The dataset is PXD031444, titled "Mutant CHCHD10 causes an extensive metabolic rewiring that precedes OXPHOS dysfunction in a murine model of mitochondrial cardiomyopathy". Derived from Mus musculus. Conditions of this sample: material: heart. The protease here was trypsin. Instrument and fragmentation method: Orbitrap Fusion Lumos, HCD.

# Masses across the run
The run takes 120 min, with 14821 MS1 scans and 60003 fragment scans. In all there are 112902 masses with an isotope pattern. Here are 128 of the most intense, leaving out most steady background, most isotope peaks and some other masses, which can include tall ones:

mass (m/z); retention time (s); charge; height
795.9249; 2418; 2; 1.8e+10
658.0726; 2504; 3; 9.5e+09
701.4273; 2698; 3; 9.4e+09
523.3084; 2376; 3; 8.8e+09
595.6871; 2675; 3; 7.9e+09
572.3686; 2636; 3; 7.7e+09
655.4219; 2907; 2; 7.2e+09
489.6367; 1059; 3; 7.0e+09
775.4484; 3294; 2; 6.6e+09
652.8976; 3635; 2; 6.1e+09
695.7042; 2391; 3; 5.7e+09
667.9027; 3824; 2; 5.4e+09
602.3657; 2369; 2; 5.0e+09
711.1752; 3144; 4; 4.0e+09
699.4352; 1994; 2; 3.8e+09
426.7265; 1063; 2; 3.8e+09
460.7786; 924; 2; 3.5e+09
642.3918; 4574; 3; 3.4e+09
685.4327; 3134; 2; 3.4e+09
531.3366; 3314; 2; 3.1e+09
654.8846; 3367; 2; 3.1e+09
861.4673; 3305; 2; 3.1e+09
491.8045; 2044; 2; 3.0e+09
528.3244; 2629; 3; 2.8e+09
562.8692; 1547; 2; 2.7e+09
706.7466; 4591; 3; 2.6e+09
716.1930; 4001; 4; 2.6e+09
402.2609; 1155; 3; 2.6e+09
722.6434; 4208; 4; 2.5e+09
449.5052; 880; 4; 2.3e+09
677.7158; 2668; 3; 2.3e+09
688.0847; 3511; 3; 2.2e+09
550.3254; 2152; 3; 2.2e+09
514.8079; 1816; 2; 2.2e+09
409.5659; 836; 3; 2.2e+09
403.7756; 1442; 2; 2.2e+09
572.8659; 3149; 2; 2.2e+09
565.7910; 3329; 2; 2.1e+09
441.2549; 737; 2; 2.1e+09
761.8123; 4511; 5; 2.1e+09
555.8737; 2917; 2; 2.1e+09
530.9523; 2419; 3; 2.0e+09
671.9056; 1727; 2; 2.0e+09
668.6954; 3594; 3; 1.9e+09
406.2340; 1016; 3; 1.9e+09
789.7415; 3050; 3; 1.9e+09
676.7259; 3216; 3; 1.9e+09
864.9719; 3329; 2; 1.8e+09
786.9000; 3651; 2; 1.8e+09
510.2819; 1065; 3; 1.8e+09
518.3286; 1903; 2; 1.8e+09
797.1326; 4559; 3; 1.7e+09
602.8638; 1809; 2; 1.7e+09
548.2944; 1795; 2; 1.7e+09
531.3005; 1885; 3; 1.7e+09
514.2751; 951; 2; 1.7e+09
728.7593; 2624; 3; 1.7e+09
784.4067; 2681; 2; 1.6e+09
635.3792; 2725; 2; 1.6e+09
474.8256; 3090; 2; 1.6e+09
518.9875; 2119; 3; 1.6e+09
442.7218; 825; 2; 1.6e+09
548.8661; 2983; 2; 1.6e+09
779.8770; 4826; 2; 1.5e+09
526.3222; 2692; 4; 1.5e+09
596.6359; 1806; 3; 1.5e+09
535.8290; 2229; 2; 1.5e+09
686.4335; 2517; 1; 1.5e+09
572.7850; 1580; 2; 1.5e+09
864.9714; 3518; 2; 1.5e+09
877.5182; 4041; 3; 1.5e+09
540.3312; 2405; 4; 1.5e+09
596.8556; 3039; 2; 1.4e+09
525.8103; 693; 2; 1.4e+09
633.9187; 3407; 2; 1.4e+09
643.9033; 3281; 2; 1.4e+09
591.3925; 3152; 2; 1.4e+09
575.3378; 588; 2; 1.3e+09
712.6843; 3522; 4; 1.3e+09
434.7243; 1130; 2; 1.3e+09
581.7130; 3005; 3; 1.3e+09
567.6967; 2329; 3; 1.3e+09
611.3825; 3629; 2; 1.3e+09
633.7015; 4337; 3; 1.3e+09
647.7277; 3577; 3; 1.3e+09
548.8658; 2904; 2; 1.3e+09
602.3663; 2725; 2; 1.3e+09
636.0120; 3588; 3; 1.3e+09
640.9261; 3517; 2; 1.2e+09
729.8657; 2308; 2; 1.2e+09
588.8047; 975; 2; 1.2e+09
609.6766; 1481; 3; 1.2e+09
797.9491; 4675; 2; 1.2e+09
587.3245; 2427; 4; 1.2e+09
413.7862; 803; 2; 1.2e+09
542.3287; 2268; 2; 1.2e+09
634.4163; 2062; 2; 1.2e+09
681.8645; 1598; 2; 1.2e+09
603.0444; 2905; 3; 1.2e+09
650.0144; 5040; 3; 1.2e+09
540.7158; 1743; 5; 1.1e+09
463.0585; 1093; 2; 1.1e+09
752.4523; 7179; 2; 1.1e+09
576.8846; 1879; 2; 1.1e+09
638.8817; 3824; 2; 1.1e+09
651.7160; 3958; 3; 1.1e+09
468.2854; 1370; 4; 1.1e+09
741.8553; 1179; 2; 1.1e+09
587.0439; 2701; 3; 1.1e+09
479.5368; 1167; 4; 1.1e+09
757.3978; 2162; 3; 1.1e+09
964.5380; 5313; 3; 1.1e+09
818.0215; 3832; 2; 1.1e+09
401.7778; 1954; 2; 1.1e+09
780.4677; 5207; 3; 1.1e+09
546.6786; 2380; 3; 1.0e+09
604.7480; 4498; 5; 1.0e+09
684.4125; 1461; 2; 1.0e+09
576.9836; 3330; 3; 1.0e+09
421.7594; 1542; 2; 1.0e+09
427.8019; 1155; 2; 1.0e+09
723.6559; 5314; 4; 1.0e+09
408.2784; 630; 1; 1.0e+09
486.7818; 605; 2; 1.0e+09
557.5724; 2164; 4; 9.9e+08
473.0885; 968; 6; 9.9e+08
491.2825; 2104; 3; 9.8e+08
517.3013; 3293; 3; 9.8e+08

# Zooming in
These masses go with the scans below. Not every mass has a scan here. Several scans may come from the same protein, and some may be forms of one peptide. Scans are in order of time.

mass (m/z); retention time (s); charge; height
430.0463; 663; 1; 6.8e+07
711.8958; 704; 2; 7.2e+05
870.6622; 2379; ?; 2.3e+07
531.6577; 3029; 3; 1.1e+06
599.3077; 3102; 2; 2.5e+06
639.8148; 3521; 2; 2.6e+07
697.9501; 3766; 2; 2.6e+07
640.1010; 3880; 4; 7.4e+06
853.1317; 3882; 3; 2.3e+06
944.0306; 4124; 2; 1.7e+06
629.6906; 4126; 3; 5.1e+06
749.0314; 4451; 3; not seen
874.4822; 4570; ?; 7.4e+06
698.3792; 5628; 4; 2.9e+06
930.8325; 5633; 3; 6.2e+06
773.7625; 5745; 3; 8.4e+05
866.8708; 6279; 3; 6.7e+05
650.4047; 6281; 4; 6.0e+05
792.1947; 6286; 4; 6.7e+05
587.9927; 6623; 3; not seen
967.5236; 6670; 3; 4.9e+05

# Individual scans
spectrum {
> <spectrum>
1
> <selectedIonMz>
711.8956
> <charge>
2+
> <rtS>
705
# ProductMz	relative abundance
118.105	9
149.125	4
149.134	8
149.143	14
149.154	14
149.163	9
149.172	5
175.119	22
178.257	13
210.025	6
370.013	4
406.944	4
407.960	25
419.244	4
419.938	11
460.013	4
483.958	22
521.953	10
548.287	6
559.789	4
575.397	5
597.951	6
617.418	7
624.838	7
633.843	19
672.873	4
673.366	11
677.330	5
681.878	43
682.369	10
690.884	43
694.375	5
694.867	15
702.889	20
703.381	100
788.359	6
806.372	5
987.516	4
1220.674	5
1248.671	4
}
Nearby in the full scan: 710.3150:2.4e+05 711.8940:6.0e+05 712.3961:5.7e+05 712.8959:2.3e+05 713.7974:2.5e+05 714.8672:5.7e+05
Fragment ions: 175.12 y(1)+ +R | 419.24 y(3)+ +MI | 548.29 y(4)+ +E | 677.33 y(5)+ +E | 806.37 y(6)+ +E | 617.42 b(2)+ +(+304.21)-RR | 1248.67 b(7)+ | 624.84 b(7)++ | 788.36 y(6)-H2O+ | 987.52 b(5)-NH3+ | 559.79 b(6)-NH3++ | 1220.67 a(7)+ | 702.89 precursor-H2O++ | 703.38 precursor-NH3++
Interpretation: (+304.21)-RREEEMIR
Estimated probability: 99%

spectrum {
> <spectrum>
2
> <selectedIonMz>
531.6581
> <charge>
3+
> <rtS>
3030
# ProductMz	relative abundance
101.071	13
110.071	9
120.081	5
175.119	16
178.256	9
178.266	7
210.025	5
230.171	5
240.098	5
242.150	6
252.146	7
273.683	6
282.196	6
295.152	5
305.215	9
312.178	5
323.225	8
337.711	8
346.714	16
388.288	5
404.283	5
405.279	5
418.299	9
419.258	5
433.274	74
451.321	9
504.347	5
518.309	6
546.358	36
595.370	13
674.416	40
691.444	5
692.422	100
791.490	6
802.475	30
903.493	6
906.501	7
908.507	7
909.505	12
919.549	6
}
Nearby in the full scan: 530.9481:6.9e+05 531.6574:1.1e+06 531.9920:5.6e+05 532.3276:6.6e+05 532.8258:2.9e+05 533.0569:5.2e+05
Fragment ions: 175.12 y(1)+ +R | 312.18 y(2)+ +H | 595.37 y(5)+ +GLL | 692.42 y(6)+ +P | 346.71 y(6)++ | 791.49 y(7)+ +V | 919.55 y(8)+ +Q | 433.27 b(1)+ +(+304.21)-Q | 546.36 b(2)+ +L | 674.42 b(3)+ +Q | 802.48 b(4)+ +Q | 295.15 y(2)-NH3+ | 405.28 a(1)+ | 242.15 internal LQ | 518.31 internal PGLLH | 101.07 immonium Q | 110.07 immonium H | 305.22 whole tag
Interpretation: (+304.21)-QLQQVPGLLHR
Estimated probability: 99%

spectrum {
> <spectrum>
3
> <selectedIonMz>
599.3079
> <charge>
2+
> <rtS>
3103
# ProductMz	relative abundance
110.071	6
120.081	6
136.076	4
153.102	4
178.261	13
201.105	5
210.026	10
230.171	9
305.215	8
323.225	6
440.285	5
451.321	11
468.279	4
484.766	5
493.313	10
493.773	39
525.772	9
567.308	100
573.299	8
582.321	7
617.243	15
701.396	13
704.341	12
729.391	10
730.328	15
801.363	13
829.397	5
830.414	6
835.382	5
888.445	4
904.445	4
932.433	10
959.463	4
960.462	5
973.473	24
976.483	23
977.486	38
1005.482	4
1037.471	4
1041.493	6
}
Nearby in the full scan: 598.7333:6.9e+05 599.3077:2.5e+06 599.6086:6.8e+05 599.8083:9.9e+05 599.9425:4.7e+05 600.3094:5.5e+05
Fragment ions: 730.33 y(6)+ | 468.28 b(1)+ +(+304.21)-Y | 582.32 b(3)+ +GG | 729.39 b(4)+ +F | 440.29 a(1)+ | 701.40 a(4)+ | 567.31 precursor-CH4SO++ | 120.08 immonium F | 136.08 immonium Y | 305.22 whole tag
Interpretation: (+304.21)-YGGFM(+15.99)RF
Estimated probability: 90%

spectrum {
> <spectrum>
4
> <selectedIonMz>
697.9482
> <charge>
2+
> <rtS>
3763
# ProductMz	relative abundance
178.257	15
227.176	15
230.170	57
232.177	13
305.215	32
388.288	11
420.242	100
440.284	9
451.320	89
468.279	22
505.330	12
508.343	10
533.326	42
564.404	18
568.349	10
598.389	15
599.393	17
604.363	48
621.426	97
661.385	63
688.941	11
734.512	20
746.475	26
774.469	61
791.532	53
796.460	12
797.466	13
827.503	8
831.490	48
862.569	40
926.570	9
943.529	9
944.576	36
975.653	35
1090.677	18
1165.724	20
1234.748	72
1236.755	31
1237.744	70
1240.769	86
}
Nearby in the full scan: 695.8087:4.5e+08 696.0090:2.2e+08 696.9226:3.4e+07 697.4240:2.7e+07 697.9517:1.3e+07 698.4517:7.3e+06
Fragment ions: 451.32 y(1)+ +K(+304.21) | 564.40 y(2)+ +L | 621.43 y(3)+ +G | 734.51 y(4)+ +I | 791.53 y(5)+ +G | 862.57 y(6)+ +A | 975.65 y(7)+ +I | 420.24 b(1)+ +(+304.21)-D | 533.33 b(2)+ +I | 604.36 b(3)+ +A | 661.39 b(4)+ +G | 774.47 b(5)+ +I | 831.49 b(6)+ +G | 944.58 b(7)+ +L | 926.57 b(7)-H2O+ | 505.33 a(2)+ | 746.48 a(5)+ | 688.94 precursor-H2O++ | 305.22 whole tag
Interpretation: (+304.21)-DIAGIGLK(+304.21)
Estimated probability: 99%

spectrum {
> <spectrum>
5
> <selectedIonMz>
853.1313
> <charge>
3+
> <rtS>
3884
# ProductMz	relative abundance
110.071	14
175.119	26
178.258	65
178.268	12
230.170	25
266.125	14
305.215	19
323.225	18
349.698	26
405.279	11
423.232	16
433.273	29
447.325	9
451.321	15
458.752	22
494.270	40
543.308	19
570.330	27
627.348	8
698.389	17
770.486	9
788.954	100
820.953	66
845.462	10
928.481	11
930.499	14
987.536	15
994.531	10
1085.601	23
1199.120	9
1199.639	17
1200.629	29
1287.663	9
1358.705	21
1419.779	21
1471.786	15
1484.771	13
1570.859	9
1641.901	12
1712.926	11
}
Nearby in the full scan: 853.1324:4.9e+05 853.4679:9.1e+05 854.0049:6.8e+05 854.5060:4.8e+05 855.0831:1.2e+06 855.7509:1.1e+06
Fragment ions: 175.12 y(1)+ +R | 770.49 y(3)+ +YK(+304.21) | 1085.60 y(5)+ +WE | 543.31 y(5)++ | 1200.63 y(6)+ +D | 1287.66 y(7)+ +S | 1358.71 y(8)+ +A | 1471.79 y(9)+ +L | 1570.86 y(10)+ +V | 1641.90 y(11)+ +A | 1712.93 y(12)+ +A | 930.50 y(13)++ +F | 994.53 y(14)++ +Q | 433.27 b(1)+ +(+304.21)-Q | 570.33 b(2)+ +H | 698.39 b(3)+ +Q | 349.70 b(3)++ | 845.46 b(4)+ +F | 423.23 b(4)++ | 458.75 b(5)++ +A | 987.54 b(6)+ +A | 494.27 b(6)++ | 627.35 b(9)-NH3++ | 405.28 a(1)+ | 266.13 internal HQ | 110.07 immonium H | 305.22 whole tag
Interpretation: (+304.21)-QHQFAAVLASDWEYK(+304.21)R
Estimated probability: 99%

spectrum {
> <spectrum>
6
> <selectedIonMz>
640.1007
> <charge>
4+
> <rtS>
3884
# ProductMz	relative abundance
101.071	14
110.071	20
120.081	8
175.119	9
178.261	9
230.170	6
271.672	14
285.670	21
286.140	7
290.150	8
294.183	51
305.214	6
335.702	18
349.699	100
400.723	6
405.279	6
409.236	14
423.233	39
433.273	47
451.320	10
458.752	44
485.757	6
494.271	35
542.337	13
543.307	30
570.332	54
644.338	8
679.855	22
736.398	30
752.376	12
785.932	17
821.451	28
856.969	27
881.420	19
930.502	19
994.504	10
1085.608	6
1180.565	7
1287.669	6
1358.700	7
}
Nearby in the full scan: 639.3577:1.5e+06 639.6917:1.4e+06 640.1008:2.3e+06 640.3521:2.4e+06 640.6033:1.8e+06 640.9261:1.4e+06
The same neutral mass as scan 5, at another charge and at about the same time. The peaks in common include scan 5's b(5)++, b(6)++, y(1)+, y(5)+, y(5)++, y(7)+, y(8)+ and y(13)++.
Fragment ions: 175.12 y(1)+ +R | 1085.61 y(5)+ | 543.31 y(5)++ | 1287.67 y(7)+ +SD | 644.34 y(7)++ | 1358.70 y(8)+ +A | 679.86 y(8)++ | 736.40 y(9)++ +L | 785.93 y(10)++ +V | 821.45 y(11)++ +A | 856.97 y(12)++ +A | 930.50 y(13)++ +F | 433.27 b(1)+ +(+304.21)-Q | 570.33 b(2)+ +H | 285.67 b(2)++ | 349.70 b(3)++ +Q | 423.23 b(4)++ +F | 458.75 b(5)++ +A | 494.27 b(6)++ +A | 485.76 b(6)-NH3++ | 405.28 a(1)+ | 542.34 a(2)+ | 290.15 internal FAA | 101.07 immonium Q | 110.07 immonium H | 120.08 immonium F | 305.21 whole tag
Interpretation: (+304.21)-QHQFAAVLASDWEYK(+304.21)R
Estimated probability: 99%

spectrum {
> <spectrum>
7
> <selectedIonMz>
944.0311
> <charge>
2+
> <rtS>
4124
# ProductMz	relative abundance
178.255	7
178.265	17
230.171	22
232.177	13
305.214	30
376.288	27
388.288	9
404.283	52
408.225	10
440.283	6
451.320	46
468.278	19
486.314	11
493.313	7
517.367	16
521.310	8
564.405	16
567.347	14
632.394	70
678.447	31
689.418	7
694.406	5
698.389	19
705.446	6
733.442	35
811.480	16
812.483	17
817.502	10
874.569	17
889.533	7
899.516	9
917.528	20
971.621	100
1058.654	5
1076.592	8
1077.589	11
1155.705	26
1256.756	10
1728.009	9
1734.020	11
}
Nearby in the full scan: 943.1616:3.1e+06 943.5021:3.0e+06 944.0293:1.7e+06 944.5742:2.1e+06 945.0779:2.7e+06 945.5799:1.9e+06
Fragment ions: 451.32 y(1)+ +K(+304.21) | 694.41 y(3)+ +QD | 1076.59 y(7)+ | 468.28 b(1)+ +(+304.21)-Y | 567.35 b(2)+ +V | 698.39 b(3)+ +M | 440.28 a(1)+ | 305.21 whole tag
Interpretation: (+304.21)-YVMLPVADQDK(+304.21)
Estimated probability: 99%
Likely also present: (+304.21)-VLDTPSPPVNLK(+304.21) (2+, m/z 944.58): 517.37 b(2)+ | 564.41 y(2)+ | 632.39 b(3)+ | 678.45 y(3)+ | 733.44 b(4)+ | 874.57 y(5)+ | 917.53 b(6)+ | 971.62 y(6)+ | 1058.65 y(7)+ | 1155.71 y(8)+ | 1256.76 y(9)+

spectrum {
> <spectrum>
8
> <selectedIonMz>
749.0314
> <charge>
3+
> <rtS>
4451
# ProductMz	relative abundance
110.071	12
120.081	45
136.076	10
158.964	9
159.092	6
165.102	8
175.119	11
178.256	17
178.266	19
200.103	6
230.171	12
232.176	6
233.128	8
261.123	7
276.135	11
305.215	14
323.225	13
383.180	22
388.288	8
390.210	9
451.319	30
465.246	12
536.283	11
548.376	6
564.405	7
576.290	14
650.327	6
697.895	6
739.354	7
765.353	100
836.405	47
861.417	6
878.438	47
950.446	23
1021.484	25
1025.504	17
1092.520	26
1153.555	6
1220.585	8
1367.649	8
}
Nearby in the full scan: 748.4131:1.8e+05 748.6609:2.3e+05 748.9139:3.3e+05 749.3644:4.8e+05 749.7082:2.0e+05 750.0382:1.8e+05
Fragment ions: 175.12 y(1)+ +R | 390.21 y(3)+ +TN | 576.29 y(4)+ +W | 739.35 y(5)+ +Y | 836.41 y(6)+ +P | 950.45 y(7)+ +N | 1021.48 y(8)+ +A | 1092.52 y(9)+ +A | 1220.59 y(10)+ +Q | 1367.65 y(11)+ +F | 465.25 b(1)+ +(+304.21)-C(+57.02) | 536.28 b(2)+ +A | 650.33 b(3)+ +N | 765.35 b(4)+ +D | 878.44 b(5)+ +I | 1025.50 b(6)+ +F | 1153.56 b(7)+ +Q | 861.42 b(5)-NH3+ | 200.10 internal QA | 233.13 internal PY-CO | 261.12 internal PY | 276.14 internal FQ | 120.08 immonium F | 136.08 immonium Y | 159.09 immonium W | 305.22 whole tag
Interpretation: (+304.21)-C(+57.02)ANDIFQAANPYWTNR
Estimated probability: 99%

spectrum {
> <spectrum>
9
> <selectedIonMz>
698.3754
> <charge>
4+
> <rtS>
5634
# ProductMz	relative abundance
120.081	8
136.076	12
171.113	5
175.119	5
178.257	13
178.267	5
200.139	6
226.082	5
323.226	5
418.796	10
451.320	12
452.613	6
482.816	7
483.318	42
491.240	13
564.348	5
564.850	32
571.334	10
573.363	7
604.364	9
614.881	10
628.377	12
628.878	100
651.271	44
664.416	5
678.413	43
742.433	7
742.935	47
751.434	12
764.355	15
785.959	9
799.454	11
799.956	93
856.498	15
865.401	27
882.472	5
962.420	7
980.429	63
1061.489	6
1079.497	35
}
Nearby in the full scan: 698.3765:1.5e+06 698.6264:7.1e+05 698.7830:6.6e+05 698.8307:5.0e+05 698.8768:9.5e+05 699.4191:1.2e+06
Fragment ions: 175.12 y(1)+ +R | 491.24 y(4)+ +ANM | 651.27 y(5)+ +C(+57.02) | 764.36 y(6)+ +L | 865.40 y(7)+ +T | 980.43 y(8)+ +D | 1079.50 y(9)+ +V | 418.80 b(2)++ +(+304.21)-VK(+304.21) | 483.32 b(3)++ +E | 564.85 b(4)++ +Y | 628.88 b(5)++ +Q | 678.41 b(6)++ +V | 742.94 b(7)++ +E | 799.96 b(8)++ +N | 856.50 b(9)++ +I | 962.42 y(8)-H2O+ | 1061.49 y(9)-H2O+ | 136.08 immonium Y
Interpretation: (+304.21)-VK(+304.21)EYQVENIVDTLC(+57.02)ANMR
Estimated probability: 99%

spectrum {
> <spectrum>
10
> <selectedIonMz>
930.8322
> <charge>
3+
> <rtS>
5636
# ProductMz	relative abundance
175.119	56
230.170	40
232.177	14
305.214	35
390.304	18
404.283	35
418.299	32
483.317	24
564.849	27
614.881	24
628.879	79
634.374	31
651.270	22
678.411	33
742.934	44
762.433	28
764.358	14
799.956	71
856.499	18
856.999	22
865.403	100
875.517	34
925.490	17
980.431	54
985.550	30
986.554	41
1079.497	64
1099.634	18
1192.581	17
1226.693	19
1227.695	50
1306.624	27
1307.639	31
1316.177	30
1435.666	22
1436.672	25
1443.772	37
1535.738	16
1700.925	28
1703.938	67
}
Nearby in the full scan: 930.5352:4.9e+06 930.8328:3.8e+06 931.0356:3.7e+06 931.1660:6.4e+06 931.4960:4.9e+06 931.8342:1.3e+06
The same neutral mass as scan 9, at another charge and at about the same time. The peaks in common include scan 9's b(8)++, b(9)++, y(1)+, y(5)+, y(6)+, y(7)+, y(8)+ and y(9)+.
Fragment ions: 175.12 y(1)+ +R | 651.27 y(5)+ | 764.36 y(6)+ +L | 865.40 y(7)+ +T | 980.43 y(8)+ +D | 1079.50 y(9)+ +V | 1192.58 y(10)+ +I | 1306.62 y(11)+ +N | 1435.67 y(12)+ +E | 404.28 b(1)+ +(+304.21)-V | 483.32 b(3)++ +K(+304.21)E | 564.85 b(4)++ +Y | 628.88 b(5)++ +Q | 678.41 b(6)++ +V | 742.93 b(7)++ +E | 799.96 b(8)++ +N | 856.50 b(9)++ +I | 305.21 whole tag | 857.00 b(9)++ 13C | 1436.67 y(12)+ 13C
Interpretation: (+304.21)-VK(+304.21)EYQVENIVDTLC(+57.02)ANMR
Estimated probability: 99%
Likely also present: (+304.21)-LTDQLPLIIVC(+57.02)DR (2+, m/z 930.54): 634.37 b(3)+ | 762.43 b(4)+ | 875.52 b(5)+ | 985.55 y(8)+ | 1226.69 y(10)+

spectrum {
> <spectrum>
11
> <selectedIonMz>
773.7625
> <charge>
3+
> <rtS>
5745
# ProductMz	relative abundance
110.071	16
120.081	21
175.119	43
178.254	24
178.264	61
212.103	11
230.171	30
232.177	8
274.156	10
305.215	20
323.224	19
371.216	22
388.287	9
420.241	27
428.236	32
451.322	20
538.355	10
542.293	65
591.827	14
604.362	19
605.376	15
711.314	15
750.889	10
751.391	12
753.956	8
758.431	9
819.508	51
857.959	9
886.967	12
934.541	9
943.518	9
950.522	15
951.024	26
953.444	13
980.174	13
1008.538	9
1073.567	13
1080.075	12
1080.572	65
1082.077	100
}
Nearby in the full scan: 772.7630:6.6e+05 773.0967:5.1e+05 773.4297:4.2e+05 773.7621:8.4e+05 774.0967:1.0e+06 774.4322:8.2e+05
Fragment ions: 175.12 y(1)+ +R | 605.38 y(5)+ | 819.51 y(7)+ +TL | 934.54 y(8)+ +D | 950.52 y(13)++ | 420.24 b(1)+ +(+304.21)-D | 711.31 b(3)+ +MC(+57.02) | 953.44 b(5)+ +LE | 750.89 b(7)++ +K(+304.21)D | 857.96 b(9)++ +TL | 120.08 immonium F | 305.22 whole tag | 751.39 b(7)++ 13C | 951.02 y(13)++ 13C
Interpretation: (+304.21)-DMC(+57.02)LEK(+304.21)DTLGLFLR
Estimated probability: 99%

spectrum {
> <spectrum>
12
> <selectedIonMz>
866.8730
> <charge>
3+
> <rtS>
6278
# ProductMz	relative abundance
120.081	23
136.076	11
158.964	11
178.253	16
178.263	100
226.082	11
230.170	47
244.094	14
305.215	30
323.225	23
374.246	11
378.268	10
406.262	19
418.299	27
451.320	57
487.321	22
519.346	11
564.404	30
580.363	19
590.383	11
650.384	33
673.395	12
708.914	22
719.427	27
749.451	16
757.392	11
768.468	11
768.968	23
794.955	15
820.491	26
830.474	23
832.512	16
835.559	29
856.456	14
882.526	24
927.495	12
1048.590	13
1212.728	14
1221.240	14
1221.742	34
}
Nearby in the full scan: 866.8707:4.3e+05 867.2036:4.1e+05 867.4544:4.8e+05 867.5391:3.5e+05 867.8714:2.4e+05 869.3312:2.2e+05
Fragment ions: 451.32 y(1)+ +K(+304.21) | 564.40 y(2)+ +L | 835.56 y(5)+ +GTI | 406.26 b(1)+ +(+304.21)-T | 519.35 b(2)+ +L | 590.38 b(3)+ +A | 719.43 b(4)+ +E | 832.51 b(5)+ +I | 768.47 b(9)++ | 882.53 b(11)++ +LD | 378.27 a(1)+ | 305.22 whole tag
Interpretation: (+304.21)-TLAEIAK(+304.21)AELDGTILK(+304.21)
Estimated probability: 99%

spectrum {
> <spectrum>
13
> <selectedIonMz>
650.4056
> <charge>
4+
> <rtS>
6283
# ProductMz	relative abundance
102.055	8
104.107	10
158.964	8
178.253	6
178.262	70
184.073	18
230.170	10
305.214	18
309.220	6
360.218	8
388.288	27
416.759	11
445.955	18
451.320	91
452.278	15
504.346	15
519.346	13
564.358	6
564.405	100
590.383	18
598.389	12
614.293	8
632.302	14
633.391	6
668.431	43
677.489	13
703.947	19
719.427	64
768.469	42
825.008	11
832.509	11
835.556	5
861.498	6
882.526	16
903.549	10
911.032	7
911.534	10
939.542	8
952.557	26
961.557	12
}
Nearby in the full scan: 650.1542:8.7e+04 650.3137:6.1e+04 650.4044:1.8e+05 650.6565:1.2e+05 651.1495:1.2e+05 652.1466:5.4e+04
Same neutral mass as scan 12, at another charge and at about the same time. Recurring here: scan 12's b(3)+, b(4)+, b(5)+, b(9)++, b(11)++, y(1)+, y(2)+ and y(5)+.
Fragment ions: 451.32 y(1)+ +K(+304.21) | 564.41 y(2)+ +L | 677.49 y(3)+ +I | 835.56 y(5)+ +GT | 519.35 b(2)+ +(+304.21)-TL | 590.38 b(3)+ +A | 719.43 b(4)+ +E | 832.51 b(5)+ +I | 903.55 b(6)+ +A | 668.43 b(7)++ +K(+304.21) | 703.95 b(8)++ +A | 768.47 b(9)++ +E | 825.01 b(10)++ +L | 882.53 b(11)++ +D | 911.03 b(12)++ +G | 961.56 b(13)++ +T | 952.56 b(13)-H2O++ | 504.35 internal AK(+304.21) | 633.39 internal K(+304.21)AE | 102.06 immonium E | 305.21 whole tag | 911.53 b(12)++ 13C
Interpretation: (+304.21)-TLAEIAK(+304.21)AELDGTILK(+304.21)
Estimated probability: 99%

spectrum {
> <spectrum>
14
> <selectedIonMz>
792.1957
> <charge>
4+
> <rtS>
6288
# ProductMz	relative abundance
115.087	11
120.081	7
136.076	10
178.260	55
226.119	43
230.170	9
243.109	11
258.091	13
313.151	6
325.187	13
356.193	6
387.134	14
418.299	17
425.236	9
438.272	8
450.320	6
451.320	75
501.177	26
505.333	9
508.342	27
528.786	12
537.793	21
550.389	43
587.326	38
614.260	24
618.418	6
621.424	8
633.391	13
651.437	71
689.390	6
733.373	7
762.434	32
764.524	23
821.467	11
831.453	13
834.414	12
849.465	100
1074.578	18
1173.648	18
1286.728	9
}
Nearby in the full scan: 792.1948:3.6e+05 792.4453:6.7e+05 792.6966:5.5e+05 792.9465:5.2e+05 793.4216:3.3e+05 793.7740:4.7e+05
Fragment ions: 451.32 y(1)+ +K(+304.21) | 550.39 y(2)+ +V | 651.44 y(3)+ +T | 764.52 y(4)+ +L | 689.39 y(9)++ | 418.30 b(1)+ +(+304.21)-L | 505.33 b(2)+ +S | 633.39 b(3)+ +Q | 762.43 b(4)+ +E | 849.47 b(5)+ +S | 1074.58 b(7)+ +PQ | 1173.65 b(8)+ +V | 1286.73 b(9)+ +L | 831.45 b(5)-H2O+ | 821.47 a(5)+ | 226.12 internal PQ | 243.11 internal NQ | 258.09 internal PC(+57.02) | 313.15 internal SPQ | 325.19 internal PQV | 356.19 internal LNQ | 387.13 internal PC(+57.02)E | 438.27 internal PQVL | 501.18 internal PC(+57.02)EN | 614.26 internal PC(+57.02)ENL | 120.08 immonium F
Interpretation: (+304.21)-LSQESPQVLLNQFPC(+57.02)ENLLTVK(+304.21)
Estimated probability: 99%

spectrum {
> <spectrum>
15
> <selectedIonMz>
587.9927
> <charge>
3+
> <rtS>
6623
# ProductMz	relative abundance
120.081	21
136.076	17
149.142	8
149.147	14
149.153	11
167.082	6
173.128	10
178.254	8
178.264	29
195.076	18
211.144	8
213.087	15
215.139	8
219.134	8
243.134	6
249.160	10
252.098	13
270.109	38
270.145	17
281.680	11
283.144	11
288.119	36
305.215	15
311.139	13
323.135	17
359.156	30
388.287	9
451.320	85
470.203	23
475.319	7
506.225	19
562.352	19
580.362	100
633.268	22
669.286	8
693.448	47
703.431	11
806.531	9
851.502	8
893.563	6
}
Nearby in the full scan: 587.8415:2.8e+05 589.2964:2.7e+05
Fragment ions: 451.32 y(1)+ +K(+304.21) | 580.36 y(2)+ +E | 693.45 y(3)+ +L | 806.53 y(4)+ +L | 893.56 y(5)+ +S | 288.12 b(3)+ +(+42.01)-STG | 359.16 b(4)+ +A | 506.23 b(5)+ +F | 669.29 b(6)+ +Y | 562.35 y(2)-H2O+ | 281.68 y(2)-H2O++ | 213.09 b(2)-H2O+ | 270.11 b(3)-H2O+ | 215.14 internal LE-CO | 243.13 internal LE | 283.14 internal FY-CO | 311.14 internal FY | 120.08 immonium F | 136.08 immonium Y | 305.22 whole tag
Interpretation: (+42.01)-STGAFYISSLLEK(+304.21)
Estimated probability: 99%

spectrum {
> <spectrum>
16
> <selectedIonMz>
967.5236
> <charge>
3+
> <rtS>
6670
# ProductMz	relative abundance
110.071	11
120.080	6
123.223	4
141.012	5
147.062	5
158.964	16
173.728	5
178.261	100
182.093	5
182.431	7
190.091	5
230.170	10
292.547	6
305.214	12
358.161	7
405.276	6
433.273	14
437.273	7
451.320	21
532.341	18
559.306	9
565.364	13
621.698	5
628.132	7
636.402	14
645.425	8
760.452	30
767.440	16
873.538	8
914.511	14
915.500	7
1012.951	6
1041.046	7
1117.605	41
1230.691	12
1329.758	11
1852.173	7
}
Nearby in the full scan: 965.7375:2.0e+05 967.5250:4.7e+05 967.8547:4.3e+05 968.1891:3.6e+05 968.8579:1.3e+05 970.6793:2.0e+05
Fragment ions: 451.32 y(1)+ +K(+304.21) | 565.36 y(2)+ +N | 636.40 y(3)+ +A | 767.44 y(4)+ +M | 914.51 y(5)+ +F | 433.27 b(1)+ +(+304.21)-Q | 532.34 b(2)+ +V | 645.43 b(3)+ +L | 760.45 b(4)+ +D | 873.54 b(5)+ +L | 1117.61 b(7)+ +ED | 1230.69 b(8)+ +L | 1329.76 b(9)+ +V | 405.28 a(1)+ | 358.16 internal DLE | 110.07 immonium H | 120.08 immonium F | 305.21 whole tag
Interpretation: (+304.21)-QVLDLEDLVFTQGSHFMANK(+304.21)
Estimated probability: 99%

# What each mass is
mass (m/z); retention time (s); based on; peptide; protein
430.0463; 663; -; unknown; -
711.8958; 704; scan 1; (+304.21)-RREEEMIR; Pspc1
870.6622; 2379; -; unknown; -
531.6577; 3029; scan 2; (+304.21)-QLQQVPGLLHR; Ttll12
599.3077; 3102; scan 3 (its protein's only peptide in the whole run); (+304.21)-YGGFM(+15.99)RF; Penk (rests on one peptide)
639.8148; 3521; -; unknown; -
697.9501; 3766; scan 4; (+304.21)-DIAGIGLK(+304.21); Cand2
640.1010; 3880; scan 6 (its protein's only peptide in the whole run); (+304.21)-QHQFAAVLASDWEYK(+304.21)R; Nebl (rests on one peptide)
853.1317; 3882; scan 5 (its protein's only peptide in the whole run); (+304.21)-QHQFAAVLASDWEYK(+304.21)R; Nebl (rests on one peptide)
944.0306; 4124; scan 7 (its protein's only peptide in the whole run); (+304.21)-YVMLPVADQDK(+304.21); Hp (rests on one peptide)
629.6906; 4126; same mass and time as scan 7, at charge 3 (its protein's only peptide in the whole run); (+304.21)-YVMLPVADQDK(+304.21); Hp (rests on one peptide)
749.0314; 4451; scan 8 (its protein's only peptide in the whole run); (+304.21)-C(+57.02)ANDIFQAANPYWTNR; Trim63 (rests on one peptide)
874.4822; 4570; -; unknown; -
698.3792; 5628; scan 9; (+304.21)-VK(+304.21)EYQVENIVDTLC(+57.02)ANMR; Cand2
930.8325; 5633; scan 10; (+304.21)-VK(+304.21)EYQVENIVDTLC(+57.02)ANMR; Cand2
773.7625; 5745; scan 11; (+304.21)-DMC(+57.02)LEK(+304.21)DTLGLFLR; Snrnp200
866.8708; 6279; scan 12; (+304.21)-TLAEIAK(+304.21)AELDGTILK(+304.21); Pspc1
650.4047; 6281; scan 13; (+304.21)-TLAEIAK(+304.21)AELDGTILK(+304.21); Pspc1
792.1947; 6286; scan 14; (+304.21)-LSQESPQVLLNQFPC(+57.02)ENLLTVK(+304.21); Ttll12
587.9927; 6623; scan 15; (+42.01)-STGAFYISSLLEK(+304.21); Cand2
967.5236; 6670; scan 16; (+304.21)-QVLDLEDLVFTQGSHFMANK(+304.21); Snrnp200

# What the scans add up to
- Scans 1, 12 and 13: 2 peptides of Paraspeckle component 1 (Pspc1, Q8R326). These scans cover residues 127-142 and 357-364 of its 523 residues.
- Scans 2 and 14: 2 peptides of Tubulin--tyrosine ligase-like protein 12 (Ttll12, Q3UDE2). These scans cover residues 129-139 and 342-363 of its 639 residues.
- Scans 4, 9, 10 and 15: 3 peptides of Cullin-associated NEDD8-dissociated protein 2 (Cand2, Q6ZQ73). These scans cover residues 2-14, 79-96 and 104-111 of its 1235 residues.
- Scans 11 and 16: 2 peptides of U5 small nuclear ribonucleoprotein 200 kDa helicase (Snrnp200, Q6P4T2). These scans cover residues 407-426 and 740-753 of its 2136 residues.